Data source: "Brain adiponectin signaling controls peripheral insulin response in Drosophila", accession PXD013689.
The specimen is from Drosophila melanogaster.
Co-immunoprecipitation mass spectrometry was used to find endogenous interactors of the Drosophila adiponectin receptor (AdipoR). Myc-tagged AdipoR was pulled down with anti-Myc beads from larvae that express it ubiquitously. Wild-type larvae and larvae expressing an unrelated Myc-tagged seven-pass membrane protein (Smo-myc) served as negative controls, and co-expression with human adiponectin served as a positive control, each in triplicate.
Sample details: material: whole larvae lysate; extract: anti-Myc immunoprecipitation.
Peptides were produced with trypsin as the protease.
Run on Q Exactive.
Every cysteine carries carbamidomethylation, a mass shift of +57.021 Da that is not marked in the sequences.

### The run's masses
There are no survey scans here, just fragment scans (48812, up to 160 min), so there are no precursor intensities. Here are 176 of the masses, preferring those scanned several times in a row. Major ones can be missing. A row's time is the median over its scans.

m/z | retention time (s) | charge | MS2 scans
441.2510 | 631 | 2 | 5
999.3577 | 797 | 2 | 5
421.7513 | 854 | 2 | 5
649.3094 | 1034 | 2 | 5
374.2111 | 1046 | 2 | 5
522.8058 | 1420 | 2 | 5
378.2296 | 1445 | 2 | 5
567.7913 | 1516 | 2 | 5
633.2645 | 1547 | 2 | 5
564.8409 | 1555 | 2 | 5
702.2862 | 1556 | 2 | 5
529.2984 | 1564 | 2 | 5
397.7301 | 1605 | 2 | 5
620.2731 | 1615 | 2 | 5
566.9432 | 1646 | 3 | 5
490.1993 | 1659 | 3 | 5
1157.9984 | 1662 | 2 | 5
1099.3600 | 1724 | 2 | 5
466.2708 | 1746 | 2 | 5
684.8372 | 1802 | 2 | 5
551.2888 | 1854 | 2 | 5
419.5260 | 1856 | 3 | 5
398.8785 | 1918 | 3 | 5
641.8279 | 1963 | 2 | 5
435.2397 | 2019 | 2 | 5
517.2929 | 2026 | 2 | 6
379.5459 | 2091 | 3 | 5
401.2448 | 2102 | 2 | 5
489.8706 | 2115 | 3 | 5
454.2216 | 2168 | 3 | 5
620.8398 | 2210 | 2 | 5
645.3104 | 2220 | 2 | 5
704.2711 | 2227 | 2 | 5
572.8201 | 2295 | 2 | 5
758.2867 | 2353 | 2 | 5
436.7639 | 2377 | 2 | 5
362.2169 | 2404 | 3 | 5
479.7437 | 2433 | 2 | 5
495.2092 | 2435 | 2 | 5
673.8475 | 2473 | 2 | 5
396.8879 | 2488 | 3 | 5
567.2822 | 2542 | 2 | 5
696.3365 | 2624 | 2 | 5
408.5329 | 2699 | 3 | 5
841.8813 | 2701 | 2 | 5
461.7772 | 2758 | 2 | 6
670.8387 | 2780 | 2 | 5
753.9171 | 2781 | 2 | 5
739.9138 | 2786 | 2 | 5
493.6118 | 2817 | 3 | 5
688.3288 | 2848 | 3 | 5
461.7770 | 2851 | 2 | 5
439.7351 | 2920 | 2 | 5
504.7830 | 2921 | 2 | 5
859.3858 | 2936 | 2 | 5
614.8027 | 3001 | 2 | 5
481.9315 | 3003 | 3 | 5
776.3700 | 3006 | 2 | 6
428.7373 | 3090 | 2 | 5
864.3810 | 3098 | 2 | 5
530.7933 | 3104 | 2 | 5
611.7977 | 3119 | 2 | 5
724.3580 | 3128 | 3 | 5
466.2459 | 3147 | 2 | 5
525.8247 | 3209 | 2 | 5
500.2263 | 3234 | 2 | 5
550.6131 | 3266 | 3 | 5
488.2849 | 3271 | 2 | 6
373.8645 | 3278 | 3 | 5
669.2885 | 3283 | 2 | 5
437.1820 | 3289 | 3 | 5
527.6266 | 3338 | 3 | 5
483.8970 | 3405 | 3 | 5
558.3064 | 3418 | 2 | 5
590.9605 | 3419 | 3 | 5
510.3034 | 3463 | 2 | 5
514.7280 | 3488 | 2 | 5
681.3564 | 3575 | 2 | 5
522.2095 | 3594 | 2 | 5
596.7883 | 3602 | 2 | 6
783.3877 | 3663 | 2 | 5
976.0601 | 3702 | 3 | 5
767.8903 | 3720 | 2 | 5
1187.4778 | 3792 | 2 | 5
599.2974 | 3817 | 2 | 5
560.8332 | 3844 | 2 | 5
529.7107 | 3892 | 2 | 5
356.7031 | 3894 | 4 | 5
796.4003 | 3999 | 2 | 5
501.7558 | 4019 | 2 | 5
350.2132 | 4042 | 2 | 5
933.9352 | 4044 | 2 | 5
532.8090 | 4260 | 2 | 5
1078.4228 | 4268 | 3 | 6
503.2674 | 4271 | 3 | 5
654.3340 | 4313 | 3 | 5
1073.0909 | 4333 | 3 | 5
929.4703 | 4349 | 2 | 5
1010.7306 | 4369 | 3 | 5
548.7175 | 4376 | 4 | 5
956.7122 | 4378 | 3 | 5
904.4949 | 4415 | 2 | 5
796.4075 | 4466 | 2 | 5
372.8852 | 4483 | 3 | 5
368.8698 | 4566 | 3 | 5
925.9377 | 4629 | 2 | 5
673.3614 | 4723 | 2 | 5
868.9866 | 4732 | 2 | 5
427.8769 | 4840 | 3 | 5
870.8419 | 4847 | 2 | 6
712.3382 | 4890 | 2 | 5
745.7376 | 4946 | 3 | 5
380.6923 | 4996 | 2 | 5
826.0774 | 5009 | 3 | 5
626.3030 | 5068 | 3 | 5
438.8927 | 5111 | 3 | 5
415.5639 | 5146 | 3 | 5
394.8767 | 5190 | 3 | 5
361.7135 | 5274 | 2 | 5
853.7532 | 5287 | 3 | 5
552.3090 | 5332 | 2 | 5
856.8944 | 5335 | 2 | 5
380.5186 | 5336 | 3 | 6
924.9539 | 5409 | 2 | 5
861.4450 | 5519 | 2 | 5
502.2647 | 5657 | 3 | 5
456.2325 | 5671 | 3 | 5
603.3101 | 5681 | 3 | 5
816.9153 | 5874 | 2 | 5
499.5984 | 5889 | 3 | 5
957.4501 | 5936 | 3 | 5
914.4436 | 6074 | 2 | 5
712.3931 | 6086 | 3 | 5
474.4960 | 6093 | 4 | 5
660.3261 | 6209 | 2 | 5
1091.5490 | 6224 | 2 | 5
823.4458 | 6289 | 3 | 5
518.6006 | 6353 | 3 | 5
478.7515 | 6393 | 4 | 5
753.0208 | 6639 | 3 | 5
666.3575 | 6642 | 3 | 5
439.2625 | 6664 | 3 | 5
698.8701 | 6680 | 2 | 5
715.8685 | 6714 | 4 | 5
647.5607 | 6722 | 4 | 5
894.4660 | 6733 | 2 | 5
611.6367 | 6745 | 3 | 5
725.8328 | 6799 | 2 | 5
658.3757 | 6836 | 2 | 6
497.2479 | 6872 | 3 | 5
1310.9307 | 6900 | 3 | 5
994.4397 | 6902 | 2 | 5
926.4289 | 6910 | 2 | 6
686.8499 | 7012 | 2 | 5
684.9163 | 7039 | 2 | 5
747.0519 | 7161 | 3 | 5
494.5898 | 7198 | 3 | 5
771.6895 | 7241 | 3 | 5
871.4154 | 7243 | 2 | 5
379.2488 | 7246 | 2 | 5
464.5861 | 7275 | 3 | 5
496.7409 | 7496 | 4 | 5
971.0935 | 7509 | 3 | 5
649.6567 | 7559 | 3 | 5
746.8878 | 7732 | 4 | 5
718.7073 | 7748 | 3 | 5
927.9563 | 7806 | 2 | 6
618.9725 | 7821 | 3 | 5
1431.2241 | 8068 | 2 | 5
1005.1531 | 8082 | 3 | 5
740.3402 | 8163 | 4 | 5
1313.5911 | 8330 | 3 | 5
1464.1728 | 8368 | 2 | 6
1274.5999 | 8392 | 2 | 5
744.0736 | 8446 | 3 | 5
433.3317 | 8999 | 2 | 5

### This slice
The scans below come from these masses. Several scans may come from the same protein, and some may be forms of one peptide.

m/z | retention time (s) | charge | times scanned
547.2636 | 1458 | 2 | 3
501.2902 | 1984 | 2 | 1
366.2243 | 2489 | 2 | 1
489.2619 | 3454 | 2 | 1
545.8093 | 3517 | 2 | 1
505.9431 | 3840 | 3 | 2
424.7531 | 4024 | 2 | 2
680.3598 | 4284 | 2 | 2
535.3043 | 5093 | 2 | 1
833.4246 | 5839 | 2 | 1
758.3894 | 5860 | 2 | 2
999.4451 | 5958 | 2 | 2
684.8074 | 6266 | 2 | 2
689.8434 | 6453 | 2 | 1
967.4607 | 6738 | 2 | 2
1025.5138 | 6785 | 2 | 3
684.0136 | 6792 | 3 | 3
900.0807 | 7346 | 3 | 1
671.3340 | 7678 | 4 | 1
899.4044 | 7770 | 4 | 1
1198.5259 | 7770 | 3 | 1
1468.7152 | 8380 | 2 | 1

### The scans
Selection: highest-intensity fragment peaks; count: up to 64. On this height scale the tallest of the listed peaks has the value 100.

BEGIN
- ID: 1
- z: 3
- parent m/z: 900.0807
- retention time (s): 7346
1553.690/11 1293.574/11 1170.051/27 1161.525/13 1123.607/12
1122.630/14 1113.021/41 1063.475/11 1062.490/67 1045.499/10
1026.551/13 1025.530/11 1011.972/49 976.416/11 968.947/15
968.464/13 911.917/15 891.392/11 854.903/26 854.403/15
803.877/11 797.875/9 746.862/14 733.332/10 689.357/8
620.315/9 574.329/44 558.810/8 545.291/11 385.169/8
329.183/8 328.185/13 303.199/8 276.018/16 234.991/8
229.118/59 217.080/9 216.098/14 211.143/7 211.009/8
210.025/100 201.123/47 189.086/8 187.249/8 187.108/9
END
Top candidate: LDMNTTSLDTDEMDRTGIDLGATGR (prob. 99%)
Assignments: 189.09: internal-TS, 201.12: a(2), 216.10: internal-NT, 217.08: internal-DT, 229.12: b(2), 558.81: y(11)^2, 574.33: y(6), 689.36: y(7), 803.88: y(15)^2, 854.40: y(16)^2, 854.90: y(16)^2 13C, 911.92: y(17)^2, 968.46: y(18)^2, 1011.97: y(19)^2, 1062.49: y(20)^2, 1113.02: y(21)^2, 1161.53: y(22)-NH3^2, 1170.05: y(22)^2

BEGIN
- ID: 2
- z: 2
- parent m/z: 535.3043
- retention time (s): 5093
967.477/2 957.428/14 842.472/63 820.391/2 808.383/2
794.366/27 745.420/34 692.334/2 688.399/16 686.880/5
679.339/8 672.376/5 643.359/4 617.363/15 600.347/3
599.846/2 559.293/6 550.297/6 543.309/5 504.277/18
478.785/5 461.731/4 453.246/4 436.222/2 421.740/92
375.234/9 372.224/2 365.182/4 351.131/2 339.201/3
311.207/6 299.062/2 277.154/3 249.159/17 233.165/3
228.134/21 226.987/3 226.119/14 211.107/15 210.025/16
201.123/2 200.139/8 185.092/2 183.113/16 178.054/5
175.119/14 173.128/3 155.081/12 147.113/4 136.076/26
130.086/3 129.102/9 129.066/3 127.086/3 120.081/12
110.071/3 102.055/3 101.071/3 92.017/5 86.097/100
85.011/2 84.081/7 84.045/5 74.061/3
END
Top candidate: LNPGAIESIR (prob. 99%)
Assignments: 84.05: E-H2O immonium, 86.10: L/I immonium, 101.07: internal-GA-CO, 102.06: E immonium, 127.09: internal-PG-CO, 129.07: internal-GA, 155.08: internal-PG, 173.13: internal-SI-CO, 175.12: y(1), 183.11: internal-SI-H2O, 200.14: a(2), 201.12: internal-SI, 211.11: b(2)-NH3, 226.12: internal-PGA, 228.13: b(2), 339.20: internal-PGAI, 365.18: b(4)-NH3, 375.23: y(3), 421.74: y(8)^2, 436.22: b(5)-NH3, 453.25: b(5), 504.28: y(4), 617.36: y(5), 688.40: y(6), 745.42: y(7), 842.47: y(8)

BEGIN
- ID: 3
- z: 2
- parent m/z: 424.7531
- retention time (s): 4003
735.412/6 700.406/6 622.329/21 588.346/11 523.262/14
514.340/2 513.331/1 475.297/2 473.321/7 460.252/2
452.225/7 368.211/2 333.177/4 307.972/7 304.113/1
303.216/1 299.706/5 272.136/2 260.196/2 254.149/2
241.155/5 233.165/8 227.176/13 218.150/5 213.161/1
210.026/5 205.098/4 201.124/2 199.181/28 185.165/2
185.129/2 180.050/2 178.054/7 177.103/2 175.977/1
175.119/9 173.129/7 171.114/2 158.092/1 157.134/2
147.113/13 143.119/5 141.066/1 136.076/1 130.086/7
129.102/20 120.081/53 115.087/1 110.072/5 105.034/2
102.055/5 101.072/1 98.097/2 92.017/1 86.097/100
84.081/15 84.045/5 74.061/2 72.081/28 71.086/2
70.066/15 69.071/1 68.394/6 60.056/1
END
Top candidate: LLVAYNR (prob. 95%)
Assignments: 72.08: V immonium, 86.10: L/I immonium, 136.08: Y immonium, 143.12: internal-VA-CO, 158.09: y(1)-NH3, 171.11: internal-VA, 175.12: y(1), 185.17: internal-LV-CO, 199.18: a(2), 213.16: internal-LV, 227.18: b(2), 272.14: y(2)-NH3, 368.21: y(6)^2, 452.23: y(3), 523.26: y(4), 622.33: y(5), 735.41: y(6)

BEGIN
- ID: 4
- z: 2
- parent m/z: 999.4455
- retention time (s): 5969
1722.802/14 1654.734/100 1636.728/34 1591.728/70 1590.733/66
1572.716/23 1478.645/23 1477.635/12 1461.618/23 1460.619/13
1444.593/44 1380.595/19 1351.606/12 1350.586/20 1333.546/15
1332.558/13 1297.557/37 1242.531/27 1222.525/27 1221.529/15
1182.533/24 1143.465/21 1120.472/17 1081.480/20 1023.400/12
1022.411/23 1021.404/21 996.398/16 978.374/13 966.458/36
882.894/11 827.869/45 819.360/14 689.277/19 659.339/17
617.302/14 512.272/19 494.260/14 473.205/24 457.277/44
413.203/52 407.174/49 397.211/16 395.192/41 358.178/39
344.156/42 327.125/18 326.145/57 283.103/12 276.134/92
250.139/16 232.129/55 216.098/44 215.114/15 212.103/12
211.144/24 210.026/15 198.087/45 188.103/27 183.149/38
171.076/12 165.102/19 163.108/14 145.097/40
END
Top candidate: FQMIQQTVCDECPNVK picked at isotope +1 (prob. 55%); else FQMIQQ[Deamidated]TVCDECPNVK (prob. 30%)
Assignments (top candidate): 276.13: b(2), 407.17: b(3), 457.28: y(4), 617.30: y(5), 1021.40: y(8), 1022.41: y(8) 13C, 1120.47: y(9), 1221.53: y(10), 1222.53: y(10) 13C, 1332.56: y(11)-NH3, 1380.60: b(11), 1460.62: y(12)-NH3, 1461.62: y(12)-NH3 13C, 1477.64: y(12), 1478.65: y(12) 13C, 1572.72: y(13)-H2O, 1590.73: y(13), 1591.73: y(13) 13C

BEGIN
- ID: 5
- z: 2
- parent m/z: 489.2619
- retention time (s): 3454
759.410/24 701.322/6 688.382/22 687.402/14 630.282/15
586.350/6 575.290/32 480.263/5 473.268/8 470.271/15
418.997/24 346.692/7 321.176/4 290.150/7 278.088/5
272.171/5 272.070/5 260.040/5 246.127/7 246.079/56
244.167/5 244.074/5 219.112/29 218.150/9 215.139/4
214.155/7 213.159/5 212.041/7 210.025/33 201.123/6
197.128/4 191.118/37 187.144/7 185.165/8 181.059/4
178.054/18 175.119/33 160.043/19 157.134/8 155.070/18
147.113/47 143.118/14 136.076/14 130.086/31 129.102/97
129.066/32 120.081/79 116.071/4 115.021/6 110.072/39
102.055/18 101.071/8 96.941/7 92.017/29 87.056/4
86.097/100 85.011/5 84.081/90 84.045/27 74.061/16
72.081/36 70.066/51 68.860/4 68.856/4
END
Top candidate: AFAINSAQR (prob. 85%)
Assignments: 84.05: Q-NH3 immonium, 86.10: L/I immonium, 87.06: N immonium, 101.07: Q immonium, 120.08: F immonium, 175.12: y(1), 191.12: a(2), 219.11: b(2), 290.15: b(3), 575.29: y(5), 759.41: y(7)

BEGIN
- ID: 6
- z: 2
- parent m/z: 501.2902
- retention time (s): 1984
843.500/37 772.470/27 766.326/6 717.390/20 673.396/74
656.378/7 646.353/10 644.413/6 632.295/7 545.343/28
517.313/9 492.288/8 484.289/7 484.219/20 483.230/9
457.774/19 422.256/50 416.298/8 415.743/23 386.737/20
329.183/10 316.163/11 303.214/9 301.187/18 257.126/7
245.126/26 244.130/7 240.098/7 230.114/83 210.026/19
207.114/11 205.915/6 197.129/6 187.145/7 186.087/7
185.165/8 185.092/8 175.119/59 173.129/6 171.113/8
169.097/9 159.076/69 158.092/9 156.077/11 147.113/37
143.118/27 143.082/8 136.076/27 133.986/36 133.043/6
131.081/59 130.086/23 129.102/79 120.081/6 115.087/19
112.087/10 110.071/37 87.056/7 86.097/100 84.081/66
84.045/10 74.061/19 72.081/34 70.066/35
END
Top candidate: SAAVQELKR (prob. 99%)
Assignments: 72.08: V immonium, 84.05: E-H2O immonium, 84.08: K-NH3 immonium, 86.10: L/I immonium, 112.09: R-NH3 immonium, 115.09: internal-AA-CO, 131.08: a(2), 143.08: internal-AA, 143.12: internal-AV-CO, 158.09: y(1)-NH3, 159.08: b(2), 171.11: internal-AV, 175.12: y(1), 230.11: b(3), 301.19: a(4), 303.21: y(2), 329.18: b(4), 386.74: y(6)^2, 416.30: y(3), 422.26: y(7)^2, 457.77: y(8)^2, 492.29: parent-H2O^2, 545.34: y(4), 656.38: y(5)-NH3, 673.40: y(5), 772.47: y(6), 843.50: y(7)

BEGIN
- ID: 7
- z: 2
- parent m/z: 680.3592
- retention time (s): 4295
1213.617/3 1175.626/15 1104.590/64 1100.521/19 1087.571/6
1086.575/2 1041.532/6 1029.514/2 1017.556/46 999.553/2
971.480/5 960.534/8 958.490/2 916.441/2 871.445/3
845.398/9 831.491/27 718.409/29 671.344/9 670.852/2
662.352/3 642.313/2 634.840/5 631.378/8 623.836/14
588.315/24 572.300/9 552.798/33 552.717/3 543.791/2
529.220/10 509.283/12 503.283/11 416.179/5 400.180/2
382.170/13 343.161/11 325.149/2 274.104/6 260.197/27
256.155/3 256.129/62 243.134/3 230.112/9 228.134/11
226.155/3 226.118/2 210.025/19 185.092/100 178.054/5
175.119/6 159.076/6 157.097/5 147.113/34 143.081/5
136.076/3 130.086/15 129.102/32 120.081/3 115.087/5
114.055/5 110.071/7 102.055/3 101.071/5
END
Top candidate: [Acetyl]-AAASGELSKNELK (prob. 99%)
Assignments: 102.06: E immonium, 114.06: b(1), 115.09: internal-AA-CO, 129.10: y(1)-H2O, 130.09: y(1)-NH3, 143.08: internal-AA, 147.11: y(1), 157.10: a(2), 159.08: internal-AS, 185.09: b(2), 228.13: a(3), 230.11: internal-AAS, 243.13: internal-EL, 256.13: b(3), 260.20: y(2), 274.10: internal-SGE, 325.15: b(4)-H2O, 343.16: b(4), 382.17: b(5)-H2O, 400.18: b(5), 503.28: y(4), 509.28: y(9)^2, 529.22: b(6), 543.79: y(10)-H2O^2, 552.80: y(10)^2, 588.32: y(11)^2, 623.84: y(12)^2, 631.38: y(5), 642.31: b(7), 718.41: y(6), 831.49: y(7), 960.53: y(8), 971.48: b(10), 999.55: y(9)-H2O, 1017.56: y(9), 1086.58: y(10)-H2O, 1087.57: y(10)-NH3, 1100.52: b(11), 1104.59: y(10), 1175.63: y(11)

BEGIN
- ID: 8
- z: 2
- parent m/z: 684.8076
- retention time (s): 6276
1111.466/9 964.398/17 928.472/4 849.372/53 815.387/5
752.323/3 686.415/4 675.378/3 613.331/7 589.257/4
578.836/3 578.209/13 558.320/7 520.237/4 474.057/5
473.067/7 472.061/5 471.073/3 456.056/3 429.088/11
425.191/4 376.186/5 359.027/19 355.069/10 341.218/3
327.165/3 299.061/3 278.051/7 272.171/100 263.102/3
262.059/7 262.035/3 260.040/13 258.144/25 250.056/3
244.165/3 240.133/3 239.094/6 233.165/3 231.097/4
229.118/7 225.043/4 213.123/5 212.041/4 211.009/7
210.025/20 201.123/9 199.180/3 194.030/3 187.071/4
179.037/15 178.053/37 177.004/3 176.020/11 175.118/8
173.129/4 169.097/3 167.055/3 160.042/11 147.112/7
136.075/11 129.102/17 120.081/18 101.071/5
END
Top candidate: SGLFDPYSDDPR (prob. 99%)
Assignments: 120.08: F immonium, 136.08: Y immonium, 175.12: y(1), 240.13: b(3)-H2O, 258.14: b(3), 263.10: internal-FD, 272.17: y(2), 376.19: internal-LFD, 425.19: y(7)^2, 520.24: b(5), 578.21: internal-PYSDD, 589.26: y(5), 752.32: y(6), 849.37: y(7), 964.40: y(8), 1111.47: y(9)

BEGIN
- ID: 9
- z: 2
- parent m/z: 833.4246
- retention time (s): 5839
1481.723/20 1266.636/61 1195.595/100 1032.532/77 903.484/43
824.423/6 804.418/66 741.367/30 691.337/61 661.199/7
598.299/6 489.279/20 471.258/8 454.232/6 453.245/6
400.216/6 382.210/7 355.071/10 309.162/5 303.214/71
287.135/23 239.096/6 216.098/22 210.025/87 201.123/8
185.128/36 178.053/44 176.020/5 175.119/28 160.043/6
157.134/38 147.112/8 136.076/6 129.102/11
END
Top candidate: AISQAYEVLSDADKR (prob. 99%)
Assignments: 136.08: Y immonium, 157.13: a(2), 175.12: y(1), 185.13: b(2), 201.12: internal-IS, 216.10: internal-SQ, 287.14: internal-SQA, 303.21: y(2), 382.21: b(4)-H2O, 400.22: b(4), 453.25: b(5)-H2O, 454.23: b(5)-NH3, 471.26: b(5), 489.28: y(4), 598.30: y(10)^2, 691.34: y(6), 741.37: y(13)^2, 804.42: y(7), 824.42: parent-H2O^2, 903.48: y(8), 1032.53: y(9), 1195.60: y(10), 1266.64: y(11), 1481.72: y(13)

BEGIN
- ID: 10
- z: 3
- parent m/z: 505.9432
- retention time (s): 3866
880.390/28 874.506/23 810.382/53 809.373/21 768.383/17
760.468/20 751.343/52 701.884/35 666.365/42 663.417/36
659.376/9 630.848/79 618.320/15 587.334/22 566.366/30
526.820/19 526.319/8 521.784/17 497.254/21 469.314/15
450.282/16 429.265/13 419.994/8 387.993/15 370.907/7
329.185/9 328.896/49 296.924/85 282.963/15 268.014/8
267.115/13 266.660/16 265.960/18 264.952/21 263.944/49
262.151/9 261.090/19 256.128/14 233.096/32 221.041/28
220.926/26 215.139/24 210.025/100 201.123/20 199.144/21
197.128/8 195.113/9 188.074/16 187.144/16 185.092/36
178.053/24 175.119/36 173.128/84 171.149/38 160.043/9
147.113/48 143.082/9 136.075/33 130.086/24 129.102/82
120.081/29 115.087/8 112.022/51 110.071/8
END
Against scan 7, this peptide measures about 156.10 Da heavier. Recurring here: scan 7's b(2) and b(3). Moved by the same mass, divided by the ion's charge: that scan's y(4) to 659.38 (y(5) here), y(6) to 874.51 (y(7) here), y(9)^2 to 587.33 (y(10)^2 here), y(10)^2 to 630.85 (y(11)^2 here), y(11)^2 to 666.37 (y(12)^2 here).
Top candidate: [Acetyl]-AAASGELSKNELKR (prob. 99%)
Assignments: 175.12: y(1), 185.09: b(2), 256.13: b(3), 587.33: y(10)^2, 630.85: y(11)^2, 659.38: y(5), 666.37: y(12)^2, 701.88: y(13)^2, 874.51: y(7)

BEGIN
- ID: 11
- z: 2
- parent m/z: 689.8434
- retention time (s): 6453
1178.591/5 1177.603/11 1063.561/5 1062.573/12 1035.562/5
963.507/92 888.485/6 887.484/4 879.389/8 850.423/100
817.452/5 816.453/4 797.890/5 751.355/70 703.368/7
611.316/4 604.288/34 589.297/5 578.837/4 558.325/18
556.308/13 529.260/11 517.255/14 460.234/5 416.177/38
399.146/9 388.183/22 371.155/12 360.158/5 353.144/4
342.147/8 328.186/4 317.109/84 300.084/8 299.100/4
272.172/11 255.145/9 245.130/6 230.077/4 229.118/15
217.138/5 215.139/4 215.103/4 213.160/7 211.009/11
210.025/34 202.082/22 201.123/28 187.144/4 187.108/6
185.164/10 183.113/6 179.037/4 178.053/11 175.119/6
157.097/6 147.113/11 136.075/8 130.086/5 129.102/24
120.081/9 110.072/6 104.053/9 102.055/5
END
Top candidate: SNDVIVFSGGMPR (prob. 99%)
Assignments: 104.05: M immonium, 120.08: F immonium, 175.12: y(1), 185.16: internal-VI-CO, 187.11: internal-DV-CO, 202.08: b(2), 213.16: internal-VI, 215.10: internal-DV, 230.08: internal-ND, 255.15: y(2)-NH3, 272.17: y(2), 299.10: b(3)-H2O, 300.08: b(3)-NH3, 317.11: b(3), 328.19: internal-DVI, 388.18: a(4), 399.15: b(4)-NH3, 416.18: b(4), 460.23: y(4), 517.26: y(5), 529.26: b(5), 604.29: y(6), 751.36: y(7), 850.42: y(8), 963.51: y(9), 1062.57: y(10), 1177.60: y(11)

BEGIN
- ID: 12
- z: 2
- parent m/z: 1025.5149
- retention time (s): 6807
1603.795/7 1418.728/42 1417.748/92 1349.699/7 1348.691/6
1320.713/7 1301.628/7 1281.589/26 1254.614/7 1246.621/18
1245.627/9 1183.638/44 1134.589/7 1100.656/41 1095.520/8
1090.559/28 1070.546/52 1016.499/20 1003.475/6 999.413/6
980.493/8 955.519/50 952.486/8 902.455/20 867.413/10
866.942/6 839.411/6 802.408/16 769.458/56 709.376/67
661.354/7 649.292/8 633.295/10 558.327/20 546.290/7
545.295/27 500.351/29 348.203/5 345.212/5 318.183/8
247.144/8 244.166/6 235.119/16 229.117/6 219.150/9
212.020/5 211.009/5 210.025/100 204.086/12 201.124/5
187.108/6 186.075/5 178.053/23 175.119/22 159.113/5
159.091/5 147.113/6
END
Top candidate: FVAEGEPHIDGEPGDLIVR (prob. 99%)
Assignments: 175.12: y(1), 201.12: internal-ID-CO, 219.15: a(2), 229.12: internal-ID, 235.12: internal-PH, 247.14: b(2), 318.18: b(3), 348.20: internal-PHI, 500.35: y(4), 633.30: b(6), 649.29: internal-PHIDGE, 709.38: y(13)^2, 769.46: y(7), 802.41: y(15)^2, 839.41: a(8), 866.94: y(16)^2, 867.41: b(8), 902.46: y(17)^2, 952.49: a(9), 955.52: y(9), 980.49: b(9), 1016.50: parent-H2O^2, 1070.55: y(10), 1095.52: b(10), 1183.64: y(11), 1281.59: b(12), 1320.71: y(12), 1417.75: y(13), 1603.80: y(15)

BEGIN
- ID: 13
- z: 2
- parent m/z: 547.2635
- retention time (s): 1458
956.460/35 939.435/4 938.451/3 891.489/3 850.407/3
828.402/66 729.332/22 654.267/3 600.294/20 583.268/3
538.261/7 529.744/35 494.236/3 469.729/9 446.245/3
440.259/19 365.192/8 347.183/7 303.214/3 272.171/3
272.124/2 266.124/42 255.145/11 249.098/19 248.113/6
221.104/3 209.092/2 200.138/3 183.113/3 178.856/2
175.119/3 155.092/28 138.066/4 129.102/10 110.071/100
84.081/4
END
Top candidate: HQVECPAPR (prob. 99%)
Assignments: 110.07: H immonium, 175.12: y(1), 248.11: b(2)-H2O, 249.10: b(2)-NH3, 255.15: y(2)-NH3, 266.12: b(2), 272.17: y(2), 347.18: b(3)-H2O, 365.19: b(3), 440.26: y(4), 469.73: y(8)-H2O^2, 494.24: b(4), 538.26: parent-H2O^2, 583.27: y(5)-NH3, 600.29: y(5), 654.27: b(5), 729.33: y(6), 828.40: y(7), 938.45: y(8)-H2O, 939.44: y(8)-NH3, 956.46: y(8)

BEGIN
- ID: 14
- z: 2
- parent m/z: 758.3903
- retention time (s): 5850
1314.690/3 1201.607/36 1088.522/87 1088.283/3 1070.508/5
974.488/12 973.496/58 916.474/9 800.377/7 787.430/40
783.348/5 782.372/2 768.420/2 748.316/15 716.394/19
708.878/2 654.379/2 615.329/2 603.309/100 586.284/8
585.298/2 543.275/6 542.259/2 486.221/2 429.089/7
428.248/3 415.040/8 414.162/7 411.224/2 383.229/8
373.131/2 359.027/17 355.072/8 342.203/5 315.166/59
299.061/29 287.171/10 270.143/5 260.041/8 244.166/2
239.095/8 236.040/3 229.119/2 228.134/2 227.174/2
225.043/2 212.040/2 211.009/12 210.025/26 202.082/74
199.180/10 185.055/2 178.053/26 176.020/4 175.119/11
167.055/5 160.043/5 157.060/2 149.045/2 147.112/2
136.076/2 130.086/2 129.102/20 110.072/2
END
Top candidate: SNLLDGEAIPTTER (prob. 90%)
Assignments: 175.12: y(1), 185.06: b(2)-NH3, 199.18: internal-LL-CO, 202.08: b(2), 227.17: internal-LL, 228.13: internal-NL, 229.12: internal-LD, 287.17: a(3), 315.17: b(3), 342.20: internal-LLD, 383.23: internal-AIPT, 411.22: b(4)-NH3, 428.25: b(4), 543.28: b(5), 585.30: y(5)-H2O, 586.28: y(5)-NH3, 603.31: y(5), 716.39: y(6), 782.37: b(8)-H2O, 783.35: b(8)-NH3, 787.43: y(7), 800.38: b(8), 916.47: y(8), 973.50: y(9), 1070.51: y(10)-H2O, 1088.52: y(10), 1201.61: y(11), 1314.69: y(12)

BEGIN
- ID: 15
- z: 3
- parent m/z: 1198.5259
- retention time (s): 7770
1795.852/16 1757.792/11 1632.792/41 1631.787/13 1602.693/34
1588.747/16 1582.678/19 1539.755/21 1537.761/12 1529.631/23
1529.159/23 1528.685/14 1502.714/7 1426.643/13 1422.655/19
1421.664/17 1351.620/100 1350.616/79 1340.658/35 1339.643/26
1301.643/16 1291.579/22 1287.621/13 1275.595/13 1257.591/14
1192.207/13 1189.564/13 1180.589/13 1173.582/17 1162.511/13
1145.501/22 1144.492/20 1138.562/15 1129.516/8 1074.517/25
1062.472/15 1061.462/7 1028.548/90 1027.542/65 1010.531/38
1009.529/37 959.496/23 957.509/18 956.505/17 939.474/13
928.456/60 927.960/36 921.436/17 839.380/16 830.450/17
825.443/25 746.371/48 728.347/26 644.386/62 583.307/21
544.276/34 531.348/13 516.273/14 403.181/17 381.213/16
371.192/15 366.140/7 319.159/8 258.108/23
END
Top candidate: TSSIFGSESDFRDDAAADMSAEQ[Deamidated]VDEGEPPFRK picked at isotope +1 (prob. 90%)
Assignments: 258.11: b(3)-H2O, 371.19: b(4)-H2O, 644.39: y(5), 830.45: y(7), 959.50: y(8), 1074.52: y(9), 1173.58: y(10), 1192.21: parent-H2O^3, 1291.58: y(23)^2, 1502.71: y(13), 1529.16: y(28)^2, 1602.69: y(29)^2

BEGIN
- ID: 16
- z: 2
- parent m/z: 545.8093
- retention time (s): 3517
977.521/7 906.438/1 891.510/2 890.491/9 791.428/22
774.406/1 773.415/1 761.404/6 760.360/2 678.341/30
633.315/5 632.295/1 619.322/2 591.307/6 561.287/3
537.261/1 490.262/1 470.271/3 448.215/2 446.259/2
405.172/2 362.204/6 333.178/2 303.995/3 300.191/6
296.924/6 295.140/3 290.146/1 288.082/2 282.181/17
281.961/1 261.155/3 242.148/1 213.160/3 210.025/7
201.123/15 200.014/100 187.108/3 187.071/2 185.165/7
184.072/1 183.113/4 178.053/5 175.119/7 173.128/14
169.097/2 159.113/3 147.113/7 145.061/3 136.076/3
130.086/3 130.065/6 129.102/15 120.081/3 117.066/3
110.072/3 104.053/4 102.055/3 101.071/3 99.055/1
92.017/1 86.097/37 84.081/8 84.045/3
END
Top candidate: LSVLSTQTNK (prob. 99%)
Assignments: 84.05: Q-NH3 immonium, 84.08: K-NH3 immonium, 86.10: L/I immonium, 101.07: Q immonium, 129.10: y(1)-H2O, 130.09: y(1)-NH3, 147.11: y(1), 159.11: internal-SV-CO, 169.10: internal-SV-H2O, 173.13: a(2), 183.11: b(2)-H2O, 185.17: internal-VL-CO, 187.11: internal-SV, 201.12: b(2), 213.16: internal-VL, 261.16: y(2), 282.18: b(3)-H2O, 300.19: b(3), 362.20: y(3), 490.26: y(4), 591.31: y(5), 678.34: y(6), 773.42: y(7)-H2O, 774.41: y(7)-NH3, 791.43: y(7), 890.49: y(8), 977.52: y(9)

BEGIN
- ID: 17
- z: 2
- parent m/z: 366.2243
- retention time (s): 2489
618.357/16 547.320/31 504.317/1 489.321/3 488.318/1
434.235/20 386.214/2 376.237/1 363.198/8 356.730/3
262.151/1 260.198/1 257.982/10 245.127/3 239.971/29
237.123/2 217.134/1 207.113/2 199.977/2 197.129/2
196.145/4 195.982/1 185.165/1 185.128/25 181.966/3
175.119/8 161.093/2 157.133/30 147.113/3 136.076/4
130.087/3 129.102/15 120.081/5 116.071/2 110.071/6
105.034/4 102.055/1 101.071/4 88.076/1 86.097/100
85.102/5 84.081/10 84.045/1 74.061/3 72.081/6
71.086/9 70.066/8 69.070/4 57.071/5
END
Top candidate: IALATSR (prob. 99%)
Assignments: 74.06: T immonium, 86.10: L/I immonium, 157.13: a(2), 175.12: y(1), 185.13: b(2), 245.13: y(2)-NH3, 262.15: y(2), 363.20: y(3), 434.24: y(4), 547.32: y(5), 618.36: y(6)

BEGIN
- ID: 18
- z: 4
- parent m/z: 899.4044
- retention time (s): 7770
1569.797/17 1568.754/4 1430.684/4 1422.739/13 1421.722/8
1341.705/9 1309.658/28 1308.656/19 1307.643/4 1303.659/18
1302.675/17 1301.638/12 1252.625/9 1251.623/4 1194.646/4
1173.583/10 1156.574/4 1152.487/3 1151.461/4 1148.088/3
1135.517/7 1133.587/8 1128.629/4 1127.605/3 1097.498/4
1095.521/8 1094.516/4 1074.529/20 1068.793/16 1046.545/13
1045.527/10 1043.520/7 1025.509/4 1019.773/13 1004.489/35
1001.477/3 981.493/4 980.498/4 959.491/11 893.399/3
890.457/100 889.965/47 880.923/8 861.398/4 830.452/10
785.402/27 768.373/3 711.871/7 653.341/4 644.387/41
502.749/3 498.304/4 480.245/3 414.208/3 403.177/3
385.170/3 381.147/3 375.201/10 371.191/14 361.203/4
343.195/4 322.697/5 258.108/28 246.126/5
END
Top candidate: TSSIFGSESDFRDDAAADMSAEQVDEGEPPFRK picked at isotope +3 (prob. 60%)
Assignments: 258.11: b(3)-H2O, 322.70: y(5)^2, 371.19: b(4)-H2O, 480.25: y(8)^2, 644.39: y(5), 830.45: y(7), 959.49: y(8), 1074.53: y(9), 1156.57: y(10)-NH3, 1173.58: y(10), 1301.64: y(11), 1430.68: y(12)

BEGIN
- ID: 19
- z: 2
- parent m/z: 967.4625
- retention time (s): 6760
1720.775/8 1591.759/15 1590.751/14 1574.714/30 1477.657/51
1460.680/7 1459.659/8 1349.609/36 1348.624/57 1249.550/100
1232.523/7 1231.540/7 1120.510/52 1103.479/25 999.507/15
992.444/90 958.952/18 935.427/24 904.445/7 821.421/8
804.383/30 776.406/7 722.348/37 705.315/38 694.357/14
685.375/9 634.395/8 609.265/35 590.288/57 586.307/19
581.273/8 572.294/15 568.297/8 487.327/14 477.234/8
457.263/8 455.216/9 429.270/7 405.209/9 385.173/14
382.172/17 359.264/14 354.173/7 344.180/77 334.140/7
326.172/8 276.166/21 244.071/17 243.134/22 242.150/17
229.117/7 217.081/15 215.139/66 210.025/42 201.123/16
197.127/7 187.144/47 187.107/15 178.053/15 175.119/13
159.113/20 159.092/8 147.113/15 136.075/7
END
Top candidate: TLEIEVEQGMVDGQETR (prob. 99%)
Assignments: 175.12: y(1), 187.14: a(2), 197.13: b(2)-H2O, 201.12: internal-EV-CO, 215.14: b(2), 229.12: internal-EV, 243.13: internal-LE, 276.17: y(2), 326.17: b(3)-H2O, 344.18: b(3), 405.21: y(3), 429.27: a(4), 457.26: b(4), 568.30: b(5)-H2O, 586.31: b(5), 590.29: y(5), 685.38: b(6), 705.32: y(6), 804.38: y(7), 935.43: y(8), 958.95: parent-NH3^2, 992.44: y(9), 999.51: b(9), 1103.48: y(10)-NH3, 1120.51: y(10), 1231.54: y(11)-H2O, 1232.52: y(11)-NH3, 1249.55: y(11), 1348.62: y(12), 1477.66: y(13), 1590.75: y(14), 1591.76: y(14) 13C

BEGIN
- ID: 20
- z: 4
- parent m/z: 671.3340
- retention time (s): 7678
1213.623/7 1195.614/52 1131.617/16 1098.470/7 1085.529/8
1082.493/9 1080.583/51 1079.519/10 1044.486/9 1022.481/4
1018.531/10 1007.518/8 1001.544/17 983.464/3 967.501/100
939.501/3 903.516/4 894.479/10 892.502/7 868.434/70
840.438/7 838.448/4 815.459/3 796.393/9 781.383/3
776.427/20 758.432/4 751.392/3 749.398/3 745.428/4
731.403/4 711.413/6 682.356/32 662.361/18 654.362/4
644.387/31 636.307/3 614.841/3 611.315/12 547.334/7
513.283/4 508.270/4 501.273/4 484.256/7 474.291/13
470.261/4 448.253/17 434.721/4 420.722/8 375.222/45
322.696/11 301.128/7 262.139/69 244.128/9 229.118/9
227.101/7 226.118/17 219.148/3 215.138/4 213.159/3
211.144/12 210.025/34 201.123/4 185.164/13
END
Top candidate: VIYHPEGPEGPEQELDFTPPFKR (prob. 90%)
Assignments: 185.16: a(2), 213.16: b(2), 322.70: y(5)^2, 513.28: b(4), 547.33: y(4), 644.39: y(5), 745.43: y(6), 796.39: b(7), 892.50: y(7), 1007.52: y(8), 1022.48: b(9), 1079.52: b(10), 1085.53: y(19)^2

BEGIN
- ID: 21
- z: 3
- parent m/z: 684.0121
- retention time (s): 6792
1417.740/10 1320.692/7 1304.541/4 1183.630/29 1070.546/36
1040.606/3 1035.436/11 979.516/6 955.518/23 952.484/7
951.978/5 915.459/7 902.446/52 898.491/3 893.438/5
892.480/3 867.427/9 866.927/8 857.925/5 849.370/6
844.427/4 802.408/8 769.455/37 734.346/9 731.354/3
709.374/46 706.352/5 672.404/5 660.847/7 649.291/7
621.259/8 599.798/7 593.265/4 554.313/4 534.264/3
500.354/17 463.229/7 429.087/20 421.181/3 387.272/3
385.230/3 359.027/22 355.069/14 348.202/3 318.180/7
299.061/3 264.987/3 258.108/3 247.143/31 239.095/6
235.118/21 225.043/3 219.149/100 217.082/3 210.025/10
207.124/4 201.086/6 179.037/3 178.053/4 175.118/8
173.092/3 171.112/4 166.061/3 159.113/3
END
The same neutral mass as scan 12, at another charge and at about the same time. The peaks in common include that scan's y(10), y(11), y(12), y(13), y(13)^2, y(15)^2, y(16)^2 and y(17)^2.
Top candidate: FVAEGEPHIDGEPGDLIVR (prob. 99%)
Assignments: 171.11: internal-VA, 173.09: internal-AE-CO, 175.12: y(1), 201.09: internal-AE, 207.12: internal-PH-CO, 219.15: a(2), 235.12: internal-PH, 247.14: b(2), 258.11: internal-AEG, 318.18: b(3), 348.20: internal-PHI, 385.23: y(7)^2, 387.27: y(3), 421.18: internal-GEPH, 463.23: internal-PHID, 500.35: y(4), 649.29: internal-PHIDGE, 660.85: y(12)^2, 672.40: y(6), 709.37: y(13)^2, 769.46: y(7), 802.41: y(15)^2, 857.93: y(16)-H2O^2, 866.93: y(16)^2, 867.43: y(16)^2 13C, 893.44: y(17)-H2O^2, 898.49: y(8), 902.45: y(17)^2, 951.98: y(18)^2, 952.48: y(18)^2 13C, 955.52: y(9), 1070.55: y(10), 1183.63: y(11), 1320.69: y(12), 1417.74: y(13)

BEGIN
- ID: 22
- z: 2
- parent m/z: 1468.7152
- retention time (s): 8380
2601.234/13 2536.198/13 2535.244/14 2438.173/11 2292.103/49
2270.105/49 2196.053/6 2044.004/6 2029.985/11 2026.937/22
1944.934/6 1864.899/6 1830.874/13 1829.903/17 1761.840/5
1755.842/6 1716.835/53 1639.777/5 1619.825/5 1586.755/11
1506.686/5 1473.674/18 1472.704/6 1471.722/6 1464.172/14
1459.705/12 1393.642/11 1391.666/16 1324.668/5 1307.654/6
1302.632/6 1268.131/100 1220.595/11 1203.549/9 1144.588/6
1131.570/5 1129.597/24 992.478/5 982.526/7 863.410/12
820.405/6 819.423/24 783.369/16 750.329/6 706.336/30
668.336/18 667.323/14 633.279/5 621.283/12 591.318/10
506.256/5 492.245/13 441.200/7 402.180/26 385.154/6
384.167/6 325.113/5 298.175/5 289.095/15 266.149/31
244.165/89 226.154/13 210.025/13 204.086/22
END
Top candidate: QCLPPAPEVDIPIDAEQTVLEDFDPK (prob. 99%)
Assignments: 226.15: y(2)-H2O, 244.17: y(2), 266.15: internal-PPA, 289.10: b(2), 384.17: b(3)-H2O, 385.15: b(3)-NH3, 402.18: b(3), 441.20: internal-PEVD, 492.25: internal-PPAPE, 506.26: y(4), 621.28: y(5), 667.32: b(6), 750.33: y(6), 863.41: y(7), 992.48: b(9), 1220.60: b(11), 1268.13: y(23)^2, 1302.63: y(11)-H2O, 1324.67: y(24)^2, 1391.67: y(12), 1459.71: parent-H2O^2, 1506.69: y(13), 1716.84: y(15), 1829.90: y(16), 1944.93: y(17), 2044.00: y(18), 2270.11: y(20), 2438.17: y(22), 2535.24: y(23)

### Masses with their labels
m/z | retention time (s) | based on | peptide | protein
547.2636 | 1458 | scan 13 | HQVECPAPR | LysRS
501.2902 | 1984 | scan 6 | SAAVQELKR | LysRS
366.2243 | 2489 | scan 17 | IALATSR | l(2)gl
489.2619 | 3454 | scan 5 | AFAINSAQR | LD38375p (Q9VVC9)
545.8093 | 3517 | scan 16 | LSVLSTQTNK | l(2)gl
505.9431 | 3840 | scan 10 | [Acetyl]-AAASGELSKNELKR | LysRS
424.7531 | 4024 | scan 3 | LLVAYNR | l(2)gl
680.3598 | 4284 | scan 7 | [Acetyl]-AAASGELSKNELK | LysRS
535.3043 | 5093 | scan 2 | LNPGAIESIR | l(2)gl
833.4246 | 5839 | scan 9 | AISQAYEVLSDADKR | Droj2
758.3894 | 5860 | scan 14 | SNLLDGEAIPTTER | l(2)gl
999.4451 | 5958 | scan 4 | FQMIQQTVCDECPNVK picked at isotope +1 (uncertain) | shv
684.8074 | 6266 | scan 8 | SGLFDPYSDDPR | l(2)gl
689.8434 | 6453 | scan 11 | SNDVIVFSGGMPR | l(2)gl
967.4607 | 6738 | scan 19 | TLEIEVEQGMVDGQETR | shv
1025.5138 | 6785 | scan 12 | FVAEGEPHIDGEPGDLIVR | shv
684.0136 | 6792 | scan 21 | FVAEGEPHIDGEPGDLIVR | shv
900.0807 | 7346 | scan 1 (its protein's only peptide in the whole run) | LDMNTTSLDTDEMDRTGIDLGATGR | Caper (rests on one peptide)
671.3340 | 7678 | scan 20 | VIYHPEGPEGPEQELDFTPPFKR | LysRS
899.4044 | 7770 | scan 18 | TSSIFGSESDFRDDAAADMSAEQVDEGEPPFRK picked at isotope +3 (uncertain) | l(2)gl, if the peptide is right
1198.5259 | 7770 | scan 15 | TSSIFGSESDFRDDAAADMSAEQ[Deamidated]VDEGEPPFRK picked at isotope +1 | l(2)gl
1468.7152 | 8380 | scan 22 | QCLPPAPEVDIPIDAEQTVLEDFDPK | Droj2

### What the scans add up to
- Scans 2, 3, 8, 11, 14, 15, 16 and 17: 8 peptides of Lethal(2) giant larvae protein (l(2)gl, P08111). These scans cover residues 182-191, 200-206, 289-301, 465-509, 573-586, 960-966 and 1085-1094 of its 1161 residues. Scan 18 may belong here too.
- Scans 4, 12, 19 and 21: 3 peptides of DnaJ homolog shv (shv, Q9VPQ2). These scans cover residues 184-199 and 206-241 of its 354 residues.
- Scans 6, 7, 10, 13 and 20: 5 peptides of Lysine--tRNA ligase (LysRS, Q8SXM8). These scans cover residues 2-15, 62-70, 354-376 and 413-421 of its 574 residues.
- Scans 9 and 22: 2 peptides of DnaJ-like-2, isoform A (Droj2, Q9VFV9). These scans cover residues 47-61 and 348-373 of its 403 residues.